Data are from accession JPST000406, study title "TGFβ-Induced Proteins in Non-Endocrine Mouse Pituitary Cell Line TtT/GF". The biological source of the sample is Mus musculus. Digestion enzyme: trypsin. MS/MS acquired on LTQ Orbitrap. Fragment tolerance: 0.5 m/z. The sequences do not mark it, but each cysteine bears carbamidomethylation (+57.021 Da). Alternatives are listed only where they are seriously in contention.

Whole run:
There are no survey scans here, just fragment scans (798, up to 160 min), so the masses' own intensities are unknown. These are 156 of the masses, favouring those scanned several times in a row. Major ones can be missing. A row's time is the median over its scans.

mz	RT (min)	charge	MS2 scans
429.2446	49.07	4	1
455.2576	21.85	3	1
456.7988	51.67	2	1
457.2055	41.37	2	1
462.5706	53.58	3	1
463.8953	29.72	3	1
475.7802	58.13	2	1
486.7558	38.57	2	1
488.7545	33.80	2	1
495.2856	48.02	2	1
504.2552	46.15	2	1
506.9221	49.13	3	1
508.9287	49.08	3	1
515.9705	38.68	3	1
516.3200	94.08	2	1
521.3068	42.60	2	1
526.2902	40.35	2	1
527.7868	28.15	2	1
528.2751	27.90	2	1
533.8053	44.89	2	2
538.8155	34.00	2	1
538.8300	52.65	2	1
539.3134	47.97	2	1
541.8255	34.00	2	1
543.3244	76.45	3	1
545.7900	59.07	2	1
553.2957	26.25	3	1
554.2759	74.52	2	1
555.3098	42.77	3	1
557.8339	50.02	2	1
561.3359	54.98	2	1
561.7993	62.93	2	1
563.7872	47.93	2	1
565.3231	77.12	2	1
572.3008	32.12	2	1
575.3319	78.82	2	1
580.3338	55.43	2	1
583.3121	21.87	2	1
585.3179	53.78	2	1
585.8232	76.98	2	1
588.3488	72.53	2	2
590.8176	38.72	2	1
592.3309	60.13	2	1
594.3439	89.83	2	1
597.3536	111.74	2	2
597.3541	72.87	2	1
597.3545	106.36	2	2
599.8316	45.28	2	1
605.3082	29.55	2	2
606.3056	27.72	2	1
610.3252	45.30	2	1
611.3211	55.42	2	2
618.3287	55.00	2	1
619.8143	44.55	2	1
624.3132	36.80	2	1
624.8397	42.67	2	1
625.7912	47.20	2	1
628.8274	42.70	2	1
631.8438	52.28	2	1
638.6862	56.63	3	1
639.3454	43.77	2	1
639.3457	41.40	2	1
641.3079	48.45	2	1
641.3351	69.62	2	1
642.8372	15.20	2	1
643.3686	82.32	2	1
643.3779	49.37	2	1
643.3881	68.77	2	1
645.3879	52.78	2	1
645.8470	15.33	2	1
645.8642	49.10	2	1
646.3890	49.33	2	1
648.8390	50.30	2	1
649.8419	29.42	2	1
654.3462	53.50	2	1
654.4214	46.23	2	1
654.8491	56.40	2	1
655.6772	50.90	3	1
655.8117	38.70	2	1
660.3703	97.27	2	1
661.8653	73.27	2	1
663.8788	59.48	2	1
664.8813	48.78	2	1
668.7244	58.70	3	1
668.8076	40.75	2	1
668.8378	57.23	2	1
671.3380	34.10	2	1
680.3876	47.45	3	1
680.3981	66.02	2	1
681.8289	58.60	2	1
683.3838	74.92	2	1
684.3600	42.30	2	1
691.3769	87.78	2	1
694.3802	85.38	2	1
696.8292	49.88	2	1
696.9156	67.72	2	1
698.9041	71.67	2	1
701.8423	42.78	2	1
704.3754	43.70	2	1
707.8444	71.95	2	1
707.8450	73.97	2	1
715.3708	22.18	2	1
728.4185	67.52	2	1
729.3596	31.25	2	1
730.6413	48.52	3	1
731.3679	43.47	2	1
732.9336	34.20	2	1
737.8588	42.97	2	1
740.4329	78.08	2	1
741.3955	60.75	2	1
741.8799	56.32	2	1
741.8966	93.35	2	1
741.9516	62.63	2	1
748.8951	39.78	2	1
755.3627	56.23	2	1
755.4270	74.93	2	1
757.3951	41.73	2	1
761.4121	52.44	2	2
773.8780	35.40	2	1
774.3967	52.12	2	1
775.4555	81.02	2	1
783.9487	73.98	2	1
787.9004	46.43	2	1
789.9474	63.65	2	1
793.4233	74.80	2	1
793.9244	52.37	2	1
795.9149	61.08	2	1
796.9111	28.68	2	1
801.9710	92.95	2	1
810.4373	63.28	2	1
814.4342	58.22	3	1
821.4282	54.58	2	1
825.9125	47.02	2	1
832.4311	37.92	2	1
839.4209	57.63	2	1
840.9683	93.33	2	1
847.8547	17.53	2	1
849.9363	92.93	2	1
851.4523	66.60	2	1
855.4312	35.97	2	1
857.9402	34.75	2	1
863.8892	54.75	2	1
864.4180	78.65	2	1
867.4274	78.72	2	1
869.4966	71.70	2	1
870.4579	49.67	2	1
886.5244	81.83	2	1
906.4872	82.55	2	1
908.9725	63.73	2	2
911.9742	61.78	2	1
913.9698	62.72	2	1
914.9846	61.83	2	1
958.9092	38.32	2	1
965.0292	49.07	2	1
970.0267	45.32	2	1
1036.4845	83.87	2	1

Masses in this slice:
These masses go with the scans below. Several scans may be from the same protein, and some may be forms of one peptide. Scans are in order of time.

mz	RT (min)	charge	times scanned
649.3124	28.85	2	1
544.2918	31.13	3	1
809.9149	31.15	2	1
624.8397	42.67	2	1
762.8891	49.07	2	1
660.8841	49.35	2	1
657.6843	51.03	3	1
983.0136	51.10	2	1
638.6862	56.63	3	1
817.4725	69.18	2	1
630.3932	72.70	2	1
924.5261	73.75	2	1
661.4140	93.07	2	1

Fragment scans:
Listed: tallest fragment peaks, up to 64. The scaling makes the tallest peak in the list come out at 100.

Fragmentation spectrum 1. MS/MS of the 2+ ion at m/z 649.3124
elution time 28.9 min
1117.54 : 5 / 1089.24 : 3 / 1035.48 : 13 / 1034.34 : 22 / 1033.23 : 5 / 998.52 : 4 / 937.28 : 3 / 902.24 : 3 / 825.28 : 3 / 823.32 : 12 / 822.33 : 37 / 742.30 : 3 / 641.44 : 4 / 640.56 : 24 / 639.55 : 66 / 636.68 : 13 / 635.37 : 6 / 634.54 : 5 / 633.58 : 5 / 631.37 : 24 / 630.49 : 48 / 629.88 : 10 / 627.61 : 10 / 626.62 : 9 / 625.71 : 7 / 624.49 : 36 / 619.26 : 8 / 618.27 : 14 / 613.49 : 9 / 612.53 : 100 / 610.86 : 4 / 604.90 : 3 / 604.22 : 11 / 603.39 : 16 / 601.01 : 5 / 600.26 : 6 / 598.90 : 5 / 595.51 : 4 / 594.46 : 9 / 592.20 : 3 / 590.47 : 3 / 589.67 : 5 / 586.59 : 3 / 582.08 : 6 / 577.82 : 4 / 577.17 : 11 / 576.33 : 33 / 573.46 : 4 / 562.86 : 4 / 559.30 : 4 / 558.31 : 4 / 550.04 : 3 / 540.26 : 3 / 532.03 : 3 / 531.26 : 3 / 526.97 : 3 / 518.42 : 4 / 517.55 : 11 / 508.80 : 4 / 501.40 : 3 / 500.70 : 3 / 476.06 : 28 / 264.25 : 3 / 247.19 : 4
Assigned peaks: {"y6": 822.33, "y8 +PD": 1034.34, "y8++": 517.55, "y9++ +R(+6)": 598.90, "b2 +TR(+6)": 264.25, "b4 +PD": 476.06, "b9": 1117.54, "b2-NH3": 247.19, "y6 M+1": 823.32, "y8 M+1": 1035.48}
Possible peptides:
  TR(+6)PDGNCFYR(+6), probability 98%

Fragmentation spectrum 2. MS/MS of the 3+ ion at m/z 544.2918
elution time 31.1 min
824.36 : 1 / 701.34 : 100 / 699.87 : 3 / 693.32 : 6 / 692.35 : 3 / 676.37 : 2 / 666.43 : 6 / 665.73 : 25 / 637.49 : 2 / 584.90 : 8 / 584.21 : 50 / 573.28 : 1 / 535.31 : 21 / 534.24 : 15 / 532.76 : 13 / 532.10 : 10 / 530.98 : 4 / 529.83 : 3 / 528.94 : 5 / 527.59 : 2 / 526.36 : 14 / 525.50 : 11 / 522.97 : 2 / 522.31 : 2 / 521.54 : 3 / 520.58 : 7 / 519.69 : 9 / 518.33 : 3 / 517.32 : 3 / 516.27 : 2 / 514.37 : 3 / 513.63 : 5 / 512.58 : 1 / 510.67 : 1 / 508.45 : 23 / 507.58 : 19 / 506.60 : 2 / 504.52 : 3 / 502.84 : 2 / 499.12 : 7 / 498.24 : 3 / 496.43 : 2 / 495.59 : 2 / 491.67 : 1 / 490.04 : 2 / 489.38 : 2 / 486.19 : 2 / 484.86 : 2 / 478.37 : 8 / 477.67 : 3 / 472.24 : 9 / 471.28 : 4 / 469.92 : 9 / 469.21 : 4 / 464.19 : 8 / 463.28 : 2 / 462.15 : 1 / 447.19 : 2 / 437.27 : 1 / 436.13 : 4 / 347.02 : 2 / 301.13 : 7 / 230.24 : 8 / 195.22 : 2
Assigned peaks: {"y7": 693.32, "y9++ +QK(+6)": 478.37, "y11++ +PD": 584.21, "y12++ +Y": 665.73, "y13++ +A": 701.34, "b2 +TQ": 230.24, "b3 +A": 301.13, "b4 +Y": 464.19, "b8++": 469.92}
Possible peptides:
  TQAYPDQK(+6)PGTSGLR(+6), probability 99%

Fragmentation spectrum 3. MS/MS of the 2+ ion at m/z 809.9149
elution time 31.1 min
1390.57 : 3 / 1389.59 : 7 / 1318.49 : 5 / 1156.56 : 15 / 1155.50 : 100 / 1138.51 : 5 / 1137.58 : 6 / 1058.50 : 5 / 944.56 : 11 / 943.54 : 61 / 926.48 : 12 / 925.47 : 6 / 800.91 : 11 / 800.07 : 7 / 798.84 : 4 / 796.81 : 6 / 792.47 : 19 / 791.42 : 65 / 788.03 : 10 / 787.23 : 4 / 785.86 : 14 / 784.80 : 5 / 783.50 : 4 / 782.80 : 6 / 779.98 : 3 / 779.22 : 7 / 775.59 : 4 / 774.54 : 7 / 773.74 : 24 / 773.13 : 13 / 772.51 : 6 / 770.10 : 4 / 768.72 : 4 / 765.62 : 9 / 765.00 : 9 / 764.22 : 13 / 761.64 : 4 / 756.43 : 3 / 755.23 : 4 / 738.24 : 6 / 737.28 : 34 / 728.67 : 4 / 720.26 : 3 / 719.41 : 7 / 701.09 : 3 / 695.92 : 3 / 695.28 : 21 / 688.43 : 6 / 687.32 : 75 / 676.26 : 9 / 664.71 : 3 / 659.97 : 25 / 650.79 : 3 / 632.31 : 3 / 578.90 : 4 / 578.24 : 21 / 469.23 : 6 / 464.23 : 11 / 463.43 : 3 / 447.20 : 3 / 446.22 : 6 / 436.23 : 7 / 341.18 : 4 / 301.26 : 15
Compared with scan 2, this peptide measures about 12.04 Da lighter. The peaks in common include that scan's b3 and b4. Moved by the same mass, divided by the ion's charge: that scan's y11++ to 578.24, y12++ to 659.97, y13++ to 695.28.
Assigned peaks: {"y7": 687.32, "y9 +QK": 943.54, "y11 +PD": 1155.50, "y11++": 578.24, "y12++ +Y": 659.97, "y13 +A": 1389.59, "y13++": 695.28, "b3 +TQA": 301.26, "b4 +Y": 464.23, "b6 +PD": 676.26, "y9-H2O": 925.47, "y9-NH3": 926.48, "y11-H2O": 1137.58, "b4-H2O": 446.22, "b7-NH3": 787.23, "a4": 436.23, "precursor-H2O++": 800.91, "y7 M+1": 688.43, "y9 M+1": 944.56, "y11 M+1": 1156.56, "y13 M+1": 1390.57}
Possible peptides:
  TQAYPDQKPGTSGLR, probability 90%

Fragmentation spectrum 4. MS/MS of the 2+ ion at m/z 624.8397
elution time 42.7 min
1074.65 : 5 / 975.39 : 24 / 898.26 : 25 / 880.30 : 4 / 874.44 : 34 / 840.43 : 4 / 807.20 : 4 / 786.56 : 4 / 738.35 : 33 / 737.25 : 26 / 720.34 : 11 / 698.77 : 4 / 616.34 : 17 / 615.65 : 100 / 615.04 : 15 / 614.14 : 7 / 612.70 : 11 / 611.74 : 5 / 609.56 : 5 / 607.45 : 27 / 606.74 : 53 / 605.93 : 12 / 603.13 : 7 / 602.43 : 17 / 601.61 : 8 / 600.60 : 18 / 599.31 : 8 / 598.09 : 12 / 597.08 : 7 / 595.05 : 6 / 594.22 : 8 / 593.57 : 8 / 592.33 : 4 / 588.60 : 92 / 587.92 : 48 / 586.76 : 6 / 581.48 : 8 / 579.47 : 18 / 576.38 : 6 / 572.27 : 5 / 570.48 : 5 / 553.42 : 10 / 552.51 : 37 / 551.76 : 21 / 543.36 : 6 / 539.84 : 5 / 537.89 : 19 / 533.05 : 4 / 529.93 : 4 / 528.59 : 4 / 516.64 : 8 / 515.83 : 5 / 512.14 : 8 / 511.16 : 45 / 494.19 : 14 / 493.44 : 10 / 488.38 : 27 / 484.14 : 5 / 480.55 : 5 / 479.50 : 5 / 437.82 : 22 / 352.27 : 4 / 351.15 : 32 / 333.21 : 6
Assigned peaks: {"y3 +PTK(+6)": 351.15, "y4 +C": 511.16, "y6 +LL": 737.25, "y7 +H": 874.44, "y7++": 437.82, "y8 +T": 975.39, "y8++": 488.38, "y9 +V": 1074.65, "y9++": 537.89, "b5": 512.14, "b7 +LL": 738.35, "b8 +C": 898.26, "y3-H2O": 333.21, "b8-H2O": 880.30, "a5": 484.14, "b5-H2O or y4-NH3": 494.19, "b7-H2O or y6-NH3": 720.34, "precursor-H2O++": 615.65, "y3 M+1": 352.27}
Possible peptides:
  SSVTHLLCPTK(+6), probability 99%

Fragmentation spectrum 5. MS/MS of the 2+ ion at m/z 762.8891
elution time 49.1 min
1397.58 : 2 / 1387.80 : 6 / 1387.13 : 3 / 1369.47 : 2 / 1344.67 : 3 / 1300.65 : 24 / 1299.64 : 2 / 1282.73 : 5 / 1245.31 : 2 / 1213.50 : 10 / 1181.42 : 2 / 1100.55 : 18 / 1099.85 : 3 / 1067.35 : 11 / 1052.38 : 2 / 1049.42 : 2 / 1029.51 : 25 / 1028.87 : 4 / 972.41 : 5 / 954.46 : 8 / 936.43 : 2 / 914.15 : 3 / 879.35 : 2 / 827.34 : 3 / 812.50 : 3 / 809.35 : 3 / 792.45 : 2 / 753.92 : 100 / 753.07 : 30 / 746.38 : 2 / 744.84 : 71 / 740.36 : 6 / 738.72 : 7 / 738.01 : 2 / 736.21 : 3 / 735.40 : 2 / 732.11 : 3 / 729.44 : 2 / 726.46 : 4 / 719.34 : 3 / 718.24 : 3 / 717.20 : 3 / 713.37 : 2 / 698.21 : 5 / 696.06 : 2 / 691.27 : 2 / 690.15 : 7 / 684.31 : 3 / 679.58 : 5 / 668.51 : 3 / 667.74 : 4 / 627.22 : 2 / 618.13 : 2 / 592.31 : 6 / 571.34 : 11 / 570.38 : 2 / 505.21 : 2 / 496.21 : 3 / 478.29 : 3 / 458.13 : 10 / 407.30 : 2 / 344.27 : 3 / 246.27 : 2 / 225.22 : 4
Assigned peaks: {"y2 +YR(+6)": 344.27, "y3 +N": 458.13, "y4 +I": 571.34, "y5 +I": 684.31, "y6 +Q": 812.50, "y7 +C": 972.41, "y8 +G": 1029.51, "y9 +A": 1100.55, "y10 +L": 1213.50, "y11 +S": 1300.65, "y12 +S": 1387.80, "b2 +HS": 225.22, "b5 +SLA": 496.21, "b7 +GC": 713.37, "b9 +QI": 954.46, "b10 +I": 1067.35, "b11 +N": 1181.42, "b12 +Y": 1344.67, "y11-H2O": 1282.73, "b5-H2O": 478.29, "b9-H2O": 936.43, "b10-H2O": 1049.42, "precursor-H2O++": 753.92}
Possible peptides:
  HSSLAGCQIINYR(+6), probability 99%

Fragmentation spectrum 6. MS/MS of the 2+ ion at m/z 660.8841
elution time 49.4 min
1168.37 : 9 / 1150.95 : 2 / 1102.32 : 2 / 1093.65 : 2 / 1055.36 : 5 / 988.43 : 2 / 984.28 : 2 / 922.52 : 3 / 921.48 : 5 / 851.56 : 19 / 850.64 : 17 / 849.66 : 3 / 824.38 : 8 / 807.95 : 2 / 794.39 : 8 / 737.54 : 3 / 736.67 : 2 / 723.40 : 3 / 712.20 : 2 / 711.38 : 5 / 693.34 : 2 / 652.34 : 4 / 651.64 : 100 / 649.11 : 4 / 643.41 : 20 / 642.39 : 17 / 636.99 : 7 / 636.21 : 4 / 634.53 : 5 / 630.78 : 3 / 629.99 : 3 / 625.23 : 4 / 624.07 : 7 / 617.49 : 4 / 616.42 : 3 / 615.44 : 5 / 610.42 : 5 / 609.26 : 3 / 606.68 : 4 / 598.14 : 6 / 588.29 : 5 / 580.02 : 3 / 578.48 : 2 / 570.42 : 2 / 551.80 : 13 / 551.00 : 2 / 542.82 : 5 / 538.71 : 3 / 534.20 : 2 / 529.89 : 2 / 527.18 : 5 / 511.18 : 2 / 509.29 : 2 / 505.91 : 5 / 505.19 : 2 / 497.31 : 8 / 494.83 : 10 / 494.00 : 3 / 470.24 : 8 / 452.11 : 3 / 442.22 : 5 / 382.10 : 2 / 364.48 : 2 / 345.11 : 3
Assigned peaks: {"y5": 609.26, "y7 +LQ": 850.64, "b11": 1168.37, "precursor-H2O++": 651.64}
Possible peptides:
  QVATALQNLQTK(+6), probability 99%

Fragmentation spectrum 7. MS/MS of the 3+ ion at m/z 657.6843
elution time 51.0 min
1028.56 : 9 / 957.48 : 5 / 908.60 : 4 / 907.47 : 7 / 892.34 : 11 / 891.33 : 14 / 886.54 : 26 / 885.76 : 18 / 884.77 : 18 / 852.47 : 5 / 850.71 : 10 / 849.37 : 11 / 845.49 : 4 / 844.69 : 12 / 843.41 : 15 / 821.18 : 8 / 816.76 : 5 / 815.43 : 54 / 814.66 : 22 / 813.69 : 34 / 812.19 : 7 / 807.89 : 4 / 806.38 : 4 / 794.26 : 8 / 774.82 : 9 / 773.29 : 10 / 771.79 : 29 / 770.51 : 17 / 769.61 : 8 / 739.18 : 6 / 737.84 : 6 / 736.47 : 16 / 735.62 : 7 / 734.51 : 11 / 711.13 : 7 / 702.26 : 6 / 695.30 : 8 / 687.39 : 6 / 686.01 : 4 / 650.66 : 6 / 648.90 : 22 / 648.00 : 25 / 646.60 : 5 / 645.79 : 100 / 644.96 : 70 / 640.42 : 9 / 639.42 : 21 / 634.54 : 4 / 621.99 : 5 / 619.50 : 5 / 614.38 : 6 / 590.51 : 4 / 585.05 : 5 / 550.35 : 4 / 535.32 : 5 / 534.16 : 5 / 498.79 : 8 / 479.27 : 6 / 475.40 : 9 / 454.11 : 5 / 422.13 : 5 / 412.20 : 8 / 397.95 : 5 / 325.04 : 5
Assigned peaks: {"y6": 550.35, "y7 +H": 687.39, "y8 +Q": 815.43, "y10 +AA": 957.48, "y11 +A": 1028.56, "y13++ +TI": 621.99, "y14++ +Q": 686.01, "y15++ +T": 736.47, "y16++ +A": 771.79, "b5-NH3": 412.20, "b11-H2O++": 498.79, "y9 or y19++": 886.54}
Possible peptides:
  QAAASATQTIAAAQHAASAPK(+6), probability 99%

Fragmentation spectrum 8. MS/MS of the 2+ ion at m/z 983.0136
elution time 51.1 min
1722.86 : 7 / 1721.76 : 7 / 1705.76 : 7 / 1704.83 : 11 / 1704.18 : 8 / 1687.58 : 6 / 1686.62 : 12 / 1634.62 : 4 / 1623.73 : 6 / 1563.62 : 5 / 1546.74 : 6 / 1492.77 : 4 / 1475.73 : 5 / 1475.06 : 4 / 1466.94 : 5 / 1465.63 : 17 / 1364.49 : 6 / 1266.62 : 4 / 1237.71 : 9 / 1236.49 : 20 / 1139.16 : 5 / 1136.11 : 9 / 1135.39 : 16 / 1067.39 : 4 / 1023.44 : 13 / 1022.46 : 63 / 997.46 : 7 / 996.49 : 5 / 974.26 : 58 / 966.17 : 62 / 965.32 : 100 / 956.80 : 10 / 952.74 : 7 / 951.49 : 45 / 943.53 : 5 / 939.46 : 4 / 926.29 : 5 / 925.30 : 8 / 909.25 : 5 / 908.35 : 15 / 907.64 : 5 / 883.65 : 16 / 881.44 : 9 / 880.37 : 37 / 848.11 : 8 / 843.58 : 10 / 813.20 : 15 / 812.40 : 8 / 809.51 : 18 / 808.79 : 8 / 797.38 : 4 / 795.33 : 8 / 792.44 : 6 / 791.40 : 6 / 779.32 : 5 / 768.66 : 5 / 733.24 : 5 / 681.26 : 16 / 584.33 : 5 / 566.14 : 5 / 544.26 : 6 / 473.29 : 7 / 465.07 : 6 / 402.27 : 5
Relative to scan 7, the neutral mass is about 6.02 Da lighter. Shifted by that mass: that scan's y6 to 544.26, y7 to 681.26, y8 to 809.51, y10 to 951.49, y11 to 1022.46.
Assigned peaks: {"y4": 402.27, "y5 +A": 473.29, "y6 +A": 544.26, "y7 +H": 681.26, "y8 +Q": 809.51, "y9 +A": 880.37, "y10 +A": 951.49, "y11 +A": 1022.46, "y12 +I": 1135.39, "y13 +T": 1236.49, "y14 +Q": 1364.49, "y15 +T": 1465.63, "y15++": 733.24, "y17 +SA": 1623.73, "y18++ +A": 848.11, "y19++ +A": 883.65, "b10": 943.53, "b16": 1492.77, "b17 +A": 1563.62, "b19 +SA": 1721.76, "y8-H2O": 791.40, "y8-NH3": 792.44, "b7-NH3": 584.33, "b9-NH3": 813.20, "b10-H2O": 925.30, "b11-H2O": 996.49, "b11-NH3": 997.46, "b12-H2O": 1067.39, "b14-H2O": 1266.62, "b16-NH3": 1475.73, "b17-NH3": 1546.74, "b19-NH3": 1704.83, "b9-H2O or y17++": 812.40, "precursor-H2O++": 974.26, "y9 M+1": 881.44, "y11 M+1": 1023.44, "b19-NH3 M+1": 1705.76, "b19 M+1": 1722.86}
Possible peptides:
  QAAASATQTIAAAQHAASAPK, probability 99%

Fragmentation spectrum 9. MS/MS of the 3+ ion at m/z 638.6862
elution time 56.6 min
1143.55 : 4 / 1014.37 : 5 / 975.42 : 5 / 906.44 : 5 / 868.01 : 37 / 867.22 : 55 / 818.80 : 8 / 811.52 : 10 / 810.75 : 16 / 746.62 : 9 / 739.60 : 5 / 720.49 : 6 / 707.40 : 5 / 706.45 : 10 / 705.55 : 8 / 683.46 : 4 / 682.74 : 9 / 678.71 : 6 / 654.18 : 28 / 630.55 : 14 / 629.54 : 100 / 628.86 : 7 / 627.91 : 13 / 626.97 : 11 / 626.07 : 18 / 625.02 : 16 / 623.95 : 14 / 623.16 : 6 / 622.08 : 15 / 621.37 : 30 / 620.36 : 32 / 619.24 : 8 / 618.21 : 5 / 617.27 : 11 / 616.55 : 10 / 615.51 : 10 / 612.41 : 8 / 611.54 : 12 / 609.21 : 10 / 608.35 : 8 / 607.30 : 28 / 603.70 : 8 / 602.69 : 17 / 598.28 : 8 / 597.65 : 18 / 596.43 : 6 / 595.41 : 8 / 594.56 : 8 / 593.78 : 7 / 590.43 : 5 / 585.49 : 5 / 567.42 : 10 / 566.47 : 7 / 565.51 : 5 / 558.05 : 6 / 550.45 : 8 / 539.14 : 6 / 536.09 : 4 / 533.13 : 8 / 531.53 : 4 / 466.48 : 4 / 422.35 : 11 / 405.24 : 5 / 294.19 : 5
Assigned peaks: {"y2 +IR(+6)": 294.19, "y3 +Q": 422.35, "y4 +Q": 550.45, "y5 +G": 607.30, "y6 +I": 720.49, "b11++": 597.65, "b12++ +I": 654.18, "b13++ +G": 682.74, "b15++ +QQ": 810.75, "b16++ +I": 867.22, "y3-NH3": 405.24, "y5 M+1": 608.35}
Possible peptides:
  VR(+6)PCVVYGGAEIGQQIR(+6), probability 99%

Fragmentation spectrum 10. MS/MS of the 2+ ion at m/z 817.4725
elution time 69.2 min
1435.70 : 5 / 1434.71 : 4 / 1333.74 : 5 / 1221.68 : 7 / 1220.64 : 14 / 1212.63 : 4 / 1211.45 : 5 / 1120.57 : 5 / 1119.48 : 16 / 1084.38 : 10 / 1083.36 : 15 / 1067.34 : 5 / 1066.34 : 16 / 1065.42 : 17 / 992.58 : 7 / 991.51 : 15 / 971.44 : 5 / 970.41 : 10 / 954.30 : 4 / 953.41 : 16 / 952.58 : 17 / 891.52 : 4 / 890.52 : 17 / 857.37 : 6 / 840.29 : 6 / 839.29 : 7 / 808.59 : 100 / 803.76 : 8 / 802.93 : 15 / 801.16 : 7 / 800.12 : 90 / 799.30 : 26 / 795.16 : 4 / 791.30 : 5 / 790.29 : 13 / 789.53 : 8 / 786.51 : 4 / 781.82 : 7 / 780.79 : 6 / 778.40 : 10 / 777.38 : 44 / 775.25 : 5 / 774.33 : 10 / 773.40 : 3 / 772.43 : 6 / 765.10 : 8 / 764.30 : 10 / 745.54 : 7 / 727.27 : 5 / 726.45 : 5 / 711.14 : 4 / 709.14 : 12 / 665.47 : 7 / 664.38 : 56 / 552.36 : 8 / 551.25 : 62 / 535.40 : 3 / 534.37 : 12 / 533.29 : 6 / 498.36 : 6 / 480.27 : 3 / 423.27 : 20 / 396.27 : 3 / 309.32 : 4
Assigned peaks: {"y4": 423.27, "y5 +Q": 551.25, "y6 +I": 664.38, "y7 +L": 777.38, "y8 +L": 890.52, "y9 +T": 991.51, "y10 +Q": 1119.48, "y11 +T": 1220.64, "y12 +L": 1333.74, "y13 +T": 1434.71, "b8": 857.37, "b9 +L": 970.41, "y5-H2O": 533.29, "b4-H2O": 396.27, "b7-H2O": 726.45, "b8-H2O": 839.29, "b9-H2O": 952.58, "b14-H2O": 1435.70, "precursor-H2O++": 808.59, "y5 M+1": 552.36, "y6 M+1": 665.47, "y7 M+1": 778.40, "y8 M+1": 891.52, "b9 M+1": 971.44, "y9 M+1": 992.58, "y10 M+1": 1120.57, "y11 M+1": 1221.68}
Possible peptides:
  QATLTQTLLIQNGAR(+6), probability 99%

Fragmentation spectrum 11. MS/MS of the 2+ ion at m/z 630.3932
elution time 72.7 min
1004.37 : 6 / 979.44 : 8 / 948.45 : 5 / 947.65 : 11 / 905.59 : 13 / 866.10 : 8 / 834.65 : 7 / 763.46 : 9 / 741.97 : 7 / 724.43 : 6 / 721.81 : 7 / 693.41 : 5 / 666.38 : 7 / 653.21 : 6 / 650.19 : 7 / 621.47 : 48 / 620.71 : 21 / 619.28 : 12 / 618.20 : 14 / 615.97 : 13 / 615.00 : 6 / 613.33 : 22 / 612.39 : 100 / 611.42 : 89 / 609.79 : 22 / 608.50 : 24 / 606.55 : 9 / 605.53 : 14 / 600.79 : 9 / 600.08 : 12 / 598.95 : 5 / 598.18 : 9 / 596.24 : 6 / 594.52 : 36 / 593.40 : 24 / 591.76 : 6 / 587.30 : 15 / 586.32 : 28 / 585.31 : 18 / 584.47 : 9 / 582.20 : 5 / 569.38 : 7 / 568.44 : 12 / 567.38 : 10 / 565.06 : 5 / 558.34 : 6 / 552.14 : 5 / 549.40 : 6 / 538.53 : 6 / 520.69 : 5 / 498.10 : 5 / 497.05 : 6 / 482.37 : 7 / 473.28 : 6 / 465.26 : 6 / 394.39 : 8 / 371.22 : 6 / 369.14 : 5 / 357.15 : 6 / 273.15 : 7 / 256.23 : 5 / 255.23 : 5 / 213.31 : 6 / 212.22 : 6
Assigned peaks: {"y3 +IQK(+6)": 394.39, "y4 +A": 465.26, "y7 +INA": 763.46, "y8 +A": 834.65, "y9 +A": 905.59, "y11++ +AV": 538.53, "b3 +LAA": 256.23, "b8": 724.43, "precursor-H2O++": 621.47}
Possible peptides:
  LAAVAAINAAIQK(+6), probability 90%

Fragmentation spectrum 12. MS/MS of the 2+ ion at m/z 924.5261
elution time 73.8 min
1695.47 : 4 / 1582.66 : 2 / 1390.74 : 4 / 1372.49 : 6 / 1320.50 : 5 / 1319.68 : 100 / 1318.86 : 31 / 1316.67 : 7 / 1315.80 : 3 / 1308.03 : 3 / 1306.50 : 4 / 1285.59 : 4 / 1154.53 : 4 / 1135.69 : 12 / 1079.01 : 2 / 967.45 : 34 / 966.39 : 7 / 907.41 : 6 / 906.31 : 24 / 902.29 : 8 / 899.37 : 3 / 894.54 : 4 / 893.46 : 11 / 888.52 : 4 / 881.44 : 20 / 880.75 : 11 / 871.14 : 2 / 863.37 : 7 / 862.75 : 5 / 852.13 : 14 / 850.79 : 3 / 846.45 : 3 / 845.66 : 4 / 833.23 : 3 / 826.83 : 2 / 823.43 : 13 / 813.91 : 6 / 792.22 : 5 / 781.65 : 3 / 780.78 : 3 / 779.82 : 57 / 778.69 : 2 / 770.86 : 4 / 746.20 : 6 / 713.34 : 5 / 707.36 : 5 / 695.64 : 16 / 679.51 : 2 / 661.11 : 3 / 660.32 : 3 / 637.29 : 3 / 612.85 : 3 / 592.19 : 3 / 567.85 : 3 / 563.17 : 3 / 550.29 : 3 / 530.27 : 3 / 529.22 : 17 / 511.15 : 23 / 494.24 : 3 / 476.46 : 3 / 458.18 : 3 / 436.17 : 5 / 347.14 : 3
Assigned peaks: {"y4": 476.46, "y9": 967.45, "y11 +PA": 1135.69, "y13 +PS": 1319.68, "y14 +A": 1390.74, "y16++ +PA": 779.82, "y17++ +S": 823.43, "b5": 458.18, "b6 +A": 529.22, "b8 +PS": 713.34, "b10 +PA": 881.44, "b14": 1285.59, "b6-H2O": 511.15, "b10-H2O": 863.37, "b13-H2O": 1154.53, "b6 M+1": 530.27, "y13 M+1": 1320.50}
Possible peptides:
  MASPAAPSPAPPPISPIIK(+6), probability 99%

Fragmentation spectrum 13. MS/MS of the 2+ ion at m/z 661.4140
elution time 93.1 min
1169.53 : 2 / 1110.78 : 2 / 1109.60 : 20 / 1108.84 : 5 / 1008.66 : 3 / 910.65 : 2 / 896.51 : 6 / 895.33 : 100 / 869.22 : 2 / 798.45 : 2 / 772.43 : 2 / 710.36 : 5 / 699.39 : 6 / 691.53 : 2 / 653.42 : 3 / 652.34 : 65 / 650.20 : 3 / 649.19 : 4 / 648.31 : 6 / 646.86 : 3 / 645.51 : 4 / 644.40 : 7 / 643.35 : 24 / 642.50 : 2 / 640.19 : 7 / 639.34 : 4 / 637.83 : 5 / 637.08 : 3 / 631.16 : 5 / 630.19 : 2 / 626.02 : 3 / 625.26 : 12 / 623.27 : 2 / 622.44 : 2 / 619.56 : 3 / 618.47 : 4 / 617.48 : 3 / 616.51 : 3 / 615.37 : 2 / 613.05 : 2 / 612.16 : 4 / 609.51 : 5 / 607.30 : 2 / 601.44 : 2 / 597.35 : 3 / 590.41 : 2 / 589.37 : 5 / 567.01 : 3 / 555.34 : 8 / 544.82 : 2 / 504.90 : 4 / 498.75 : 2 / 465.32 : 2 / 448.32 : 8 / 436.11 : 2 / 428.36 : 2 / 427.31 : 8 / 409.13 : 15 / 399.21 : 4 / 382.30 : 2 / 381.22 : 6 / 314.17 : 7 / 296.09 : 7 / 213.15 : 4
Assigned peaks: no ion series assigned
Possible peptides: not identified

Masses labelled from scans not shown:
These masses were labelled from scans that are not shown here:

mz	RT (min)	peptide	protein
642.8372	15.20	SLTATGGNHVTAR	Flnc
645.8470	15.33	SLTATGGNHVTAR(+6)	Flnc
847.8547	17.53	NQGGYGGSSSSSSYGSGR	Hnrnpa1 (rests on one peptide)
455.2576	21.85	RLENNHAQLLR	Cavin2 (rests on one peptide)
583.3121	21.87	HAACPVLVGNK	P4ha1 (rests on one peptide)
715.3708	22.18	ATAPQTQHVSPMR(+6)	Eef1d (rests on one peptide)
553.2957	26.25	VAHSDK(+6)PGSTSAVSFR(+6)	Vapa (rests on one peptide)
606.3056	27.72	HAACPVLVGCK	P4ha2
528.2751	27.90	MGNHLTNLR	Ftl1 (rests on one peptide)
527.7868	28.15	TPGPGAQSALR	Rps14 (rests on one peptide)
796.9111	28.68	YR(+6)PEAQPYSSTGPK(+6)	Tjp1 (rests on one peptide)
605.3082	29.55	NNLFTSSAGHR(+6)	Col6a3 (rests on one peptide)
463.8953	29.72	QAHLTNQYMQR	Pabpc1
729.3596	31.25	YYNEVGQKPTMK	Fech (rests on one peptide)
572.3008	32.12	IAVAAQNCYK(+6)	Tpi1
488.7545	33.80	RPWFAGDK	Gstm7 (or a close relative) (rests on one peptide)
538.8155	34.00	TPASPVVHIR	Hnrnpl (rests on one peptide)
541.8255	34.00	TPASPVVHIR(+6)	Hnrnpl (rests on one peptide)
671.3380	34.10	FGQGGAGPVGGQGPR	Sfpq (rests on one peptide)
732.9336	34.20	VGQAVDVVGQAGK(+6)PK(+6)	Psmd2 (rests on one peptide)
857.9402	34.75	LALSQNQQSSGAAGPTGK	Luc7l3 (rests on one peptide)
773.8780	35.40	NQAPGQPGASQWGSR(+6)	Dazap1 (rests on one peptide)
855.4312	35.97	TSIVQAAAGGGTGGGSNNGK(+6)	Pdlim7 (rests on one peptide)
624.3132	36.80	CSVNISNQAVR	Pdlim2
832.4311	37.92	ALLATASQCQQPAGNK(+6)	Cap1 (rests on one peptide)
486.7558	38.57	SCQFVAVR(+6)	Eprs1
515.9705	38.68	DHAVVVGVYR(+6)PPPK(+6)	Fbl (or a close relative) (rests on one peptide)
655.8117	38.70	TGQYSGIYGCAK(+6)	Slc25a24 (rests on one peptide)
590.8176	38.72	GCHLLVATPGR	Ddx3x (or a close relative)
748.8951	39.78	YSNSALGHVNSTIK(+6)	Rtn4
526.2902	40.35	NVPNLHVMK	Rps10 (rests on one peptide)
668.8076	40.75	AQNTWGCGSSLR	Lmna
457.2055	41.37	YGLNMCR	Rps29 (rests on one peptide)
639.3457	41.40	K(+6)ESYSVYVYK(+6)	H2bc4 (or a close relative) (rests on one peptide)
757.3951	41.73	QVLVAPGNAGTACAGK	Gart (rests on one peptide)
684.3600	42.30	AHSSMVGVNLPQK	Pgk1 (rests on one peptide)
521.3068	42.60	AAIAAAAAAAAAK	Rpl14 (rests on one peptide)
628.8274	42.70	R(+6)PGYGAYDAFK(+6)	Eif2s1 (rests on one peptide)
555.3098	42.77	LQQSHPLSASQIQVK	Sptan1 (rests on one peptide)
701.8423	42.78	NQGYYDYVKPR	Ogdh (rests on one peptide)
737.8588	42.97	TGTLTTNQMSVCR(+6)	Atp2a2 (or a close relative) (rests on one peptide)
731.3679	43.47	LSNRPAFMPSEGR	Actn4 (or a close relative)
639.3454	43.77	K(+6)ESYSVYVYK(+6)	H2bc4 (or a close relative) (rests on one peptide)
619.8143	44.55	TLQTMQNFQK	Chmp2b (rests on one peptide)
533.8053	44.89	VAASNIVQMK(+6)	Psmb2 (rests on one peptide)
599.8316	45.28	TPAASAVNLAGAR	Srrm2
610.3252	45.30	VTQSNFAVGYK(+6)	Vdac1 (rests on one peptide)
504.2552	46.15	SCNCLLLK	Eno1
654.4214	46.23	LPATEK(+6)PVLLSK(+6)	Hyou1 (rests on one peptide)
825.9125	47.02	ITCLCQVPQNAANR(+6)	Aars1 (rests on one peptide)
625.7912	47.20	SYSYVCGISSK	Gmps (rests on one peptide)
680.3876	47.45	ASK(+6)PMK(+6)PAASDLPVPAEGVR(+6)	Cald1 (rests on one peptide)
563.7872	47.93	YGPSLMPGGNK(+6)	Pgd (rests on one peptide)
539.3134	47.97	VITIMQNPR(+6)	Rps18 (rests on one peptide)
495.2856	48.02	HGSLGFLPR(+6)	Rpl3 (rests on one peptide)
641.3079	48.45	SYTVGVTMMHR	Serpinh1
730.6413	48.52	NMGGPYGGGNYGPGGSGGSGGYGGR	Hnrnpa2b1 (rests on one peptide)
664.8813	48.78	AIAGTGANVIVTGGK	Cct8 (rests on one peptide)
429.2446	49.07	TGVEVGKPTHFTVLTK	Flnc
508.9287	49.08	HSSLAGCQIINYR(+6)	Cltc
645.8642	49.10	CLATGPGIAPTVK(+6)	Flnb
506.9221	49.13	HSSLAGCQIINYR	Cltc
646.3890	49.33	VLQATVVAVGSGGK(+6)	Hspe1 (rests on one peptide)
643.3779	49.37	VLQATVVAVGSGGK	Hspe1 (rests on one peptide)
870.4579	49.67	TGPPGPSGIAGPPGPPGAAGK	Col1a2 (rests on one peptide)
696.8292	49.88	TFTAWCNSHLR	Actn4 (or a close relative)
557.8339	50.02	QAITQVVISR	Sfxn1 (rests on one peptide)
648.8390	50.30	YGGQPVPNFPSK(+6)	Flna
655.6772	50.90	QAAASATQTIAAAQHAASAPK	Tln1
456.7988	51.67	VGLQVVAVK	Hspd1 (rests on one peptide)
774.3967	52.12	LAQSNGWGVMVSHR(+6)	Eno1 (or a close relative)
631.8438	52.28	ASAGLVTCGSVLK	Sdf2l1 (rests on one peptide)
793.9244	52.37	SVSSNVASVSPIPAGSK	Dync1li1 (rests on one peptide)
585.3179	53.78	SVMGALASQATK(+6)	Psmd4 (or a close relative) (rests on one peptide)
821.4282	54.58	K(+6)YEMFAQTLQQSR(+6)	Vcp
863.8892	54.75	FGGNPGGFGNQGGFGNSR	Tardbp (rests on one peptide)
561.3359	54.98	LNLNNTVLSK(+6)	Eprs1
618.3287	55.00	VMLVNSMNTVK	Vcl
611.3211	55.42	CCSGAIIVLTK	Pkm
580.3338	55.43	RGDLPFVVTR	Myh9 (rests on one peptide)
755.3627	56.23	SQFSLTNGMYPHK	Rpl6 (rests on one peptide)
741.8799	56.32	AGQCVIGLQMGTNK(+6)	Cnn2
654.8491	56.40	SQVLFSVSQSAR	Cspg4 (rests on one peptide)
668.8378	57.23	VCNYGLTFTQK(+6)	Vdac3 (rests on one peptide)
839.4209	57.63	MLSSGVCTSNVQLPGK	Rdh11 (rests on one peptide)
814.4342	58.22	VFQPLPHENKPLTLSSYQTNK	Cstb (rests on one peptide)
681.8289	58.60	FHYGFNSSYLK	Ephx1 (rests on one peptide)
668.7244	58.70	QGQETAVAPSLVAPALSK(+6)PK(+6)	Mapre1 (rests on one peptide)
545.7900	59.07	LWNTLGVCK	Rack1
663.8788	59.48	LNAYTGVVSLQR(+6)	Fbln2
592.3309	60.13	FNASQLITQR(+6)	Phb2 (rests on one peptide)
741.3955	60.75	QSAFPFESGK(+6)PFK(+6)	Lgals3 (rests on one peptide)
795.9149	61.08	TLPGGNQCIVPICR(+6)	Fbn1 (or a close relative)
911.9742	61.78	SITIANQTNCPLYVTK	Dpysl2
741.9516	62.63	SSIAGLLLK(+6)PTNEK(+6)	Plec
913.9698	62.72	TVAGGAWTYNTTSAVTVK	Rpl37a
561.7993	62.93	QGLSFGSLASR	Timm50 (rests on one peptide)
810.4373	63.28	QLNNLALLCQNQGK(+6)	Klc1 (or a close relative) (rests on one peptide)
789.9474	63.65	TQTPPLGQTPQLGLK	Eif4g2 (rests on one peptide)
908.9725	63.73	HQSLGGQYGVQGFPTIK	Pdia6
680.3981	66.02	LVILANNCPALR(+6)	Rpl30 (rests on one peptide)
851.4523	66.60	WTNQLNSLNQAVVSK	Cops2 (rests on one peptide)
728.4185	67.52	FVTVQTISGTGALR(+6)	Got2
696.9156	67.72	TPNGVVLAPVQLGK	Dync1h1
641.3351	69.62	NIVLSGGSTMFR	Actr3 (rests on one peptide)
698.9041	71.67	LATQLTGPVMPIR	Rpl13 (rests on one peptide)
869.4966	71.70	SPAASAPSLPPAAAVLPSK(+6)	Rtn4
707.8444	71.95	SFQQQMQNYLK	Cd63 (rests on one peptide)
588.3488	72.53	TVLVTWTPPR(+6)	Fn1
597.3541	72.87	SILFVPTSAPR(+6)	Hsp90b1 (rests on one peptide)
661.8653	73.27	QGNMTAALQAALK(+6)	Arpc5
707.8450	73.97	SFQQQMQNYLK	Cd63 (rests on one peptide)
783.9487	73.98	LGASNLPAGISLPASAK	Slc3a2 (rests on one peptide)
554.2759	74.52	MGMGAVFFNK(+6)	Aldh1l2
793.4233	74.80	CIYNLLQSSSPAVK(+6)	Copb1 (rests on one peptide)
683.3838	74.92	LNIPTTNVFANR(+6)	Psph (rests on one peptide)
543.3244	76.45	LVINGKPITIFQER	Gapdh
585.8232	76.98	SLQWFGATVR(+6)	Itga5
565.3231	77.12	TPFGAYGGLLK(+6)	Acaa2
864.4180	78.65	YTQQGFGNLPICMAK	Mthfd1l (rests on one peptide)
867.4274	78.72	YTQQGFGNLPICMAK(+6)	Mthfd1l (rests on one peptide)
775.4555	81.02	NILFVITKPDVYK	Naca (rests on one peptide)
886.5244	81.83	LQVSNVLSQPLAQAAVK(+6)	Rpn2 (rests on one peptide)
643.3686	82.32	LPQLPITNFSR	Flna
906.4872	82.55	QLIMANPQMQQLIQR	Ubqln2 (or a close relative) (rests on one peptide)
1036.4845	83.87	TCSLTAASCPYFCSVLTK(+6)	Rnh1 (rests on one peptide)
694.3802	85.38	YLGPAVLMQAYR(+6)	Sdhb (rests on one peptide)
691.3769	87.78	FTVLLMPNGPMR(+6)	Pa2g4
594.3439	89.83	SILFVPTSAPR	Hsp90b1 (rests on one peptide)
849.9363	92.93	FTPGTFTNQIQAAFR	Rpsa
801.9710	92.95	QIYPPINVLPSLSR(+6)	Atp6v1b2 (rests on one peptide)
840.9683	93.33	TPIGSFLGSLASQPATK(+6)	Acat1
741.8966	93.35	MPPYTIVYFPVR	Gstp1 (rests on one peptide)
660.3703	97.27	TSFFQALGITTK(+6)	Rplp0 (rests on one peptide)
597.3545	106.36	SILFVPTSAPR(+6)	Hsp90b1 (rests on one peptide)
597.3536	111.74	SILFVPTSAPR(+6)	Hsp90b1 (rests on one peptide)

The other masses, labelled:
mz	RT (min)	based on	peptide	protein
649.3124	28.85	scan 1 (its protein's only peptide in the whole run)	TR(+6)PDGNCFYR(+6)	Otub1 (rests on one peptide)
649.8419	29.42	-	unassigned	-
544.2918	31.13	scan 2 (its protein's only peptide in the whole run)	TQAYPDQK(+6)PGTSGLR(+6)	Pgm1 (rests on one peptide)
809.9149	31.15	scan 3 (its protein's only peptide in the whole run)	TQAYPDQKPGTSGLR	Pgm1 (rests on one peptide)
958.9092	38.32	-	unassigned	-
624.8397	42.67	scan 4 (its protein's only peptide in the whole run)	SSVTHLLCPTK(+6)	Slc38a2 (rests on one peptide)
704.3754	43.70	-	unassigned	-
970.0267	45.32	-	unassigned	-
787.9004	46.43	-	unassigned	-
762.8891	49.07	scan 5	HSSLAGCQIINYR(+6)	Cltc
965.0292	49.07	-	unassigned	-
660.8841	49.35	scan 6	QVATALQNLQTK(+6)	Vcl
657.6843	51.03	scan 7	QAAASATQTIAAAQHAASAPK(+6)	Tln1
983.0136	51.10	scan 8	QAAASATQTIAAAQHAASAPK	Tln1
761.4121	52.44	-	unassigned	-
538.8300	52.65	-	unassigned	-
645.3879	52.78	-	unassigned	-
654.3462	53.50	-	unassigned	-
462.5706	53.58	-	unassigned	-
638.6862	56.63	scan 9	VR(+6)PCVVYGGAEIGQQIR(+6)	Ddx3x
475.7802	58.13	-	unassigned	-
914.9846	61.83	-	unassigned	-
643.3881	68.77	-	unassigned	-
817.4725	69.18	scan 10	QATLTQTLLIQNGAR(+6)	Itga5
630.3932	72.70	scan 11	LAAVAAINAAIQK(+6)	Iqgap1
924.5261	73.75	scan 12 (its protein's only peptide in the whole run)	MASPAAPSPAPPPISPIIK(+6)	Cdc42ep1 (rests on one peptide)
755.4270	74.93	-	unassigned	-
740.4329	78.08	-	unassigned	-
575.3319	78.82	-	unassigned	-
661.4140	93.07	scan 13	unassigned	-
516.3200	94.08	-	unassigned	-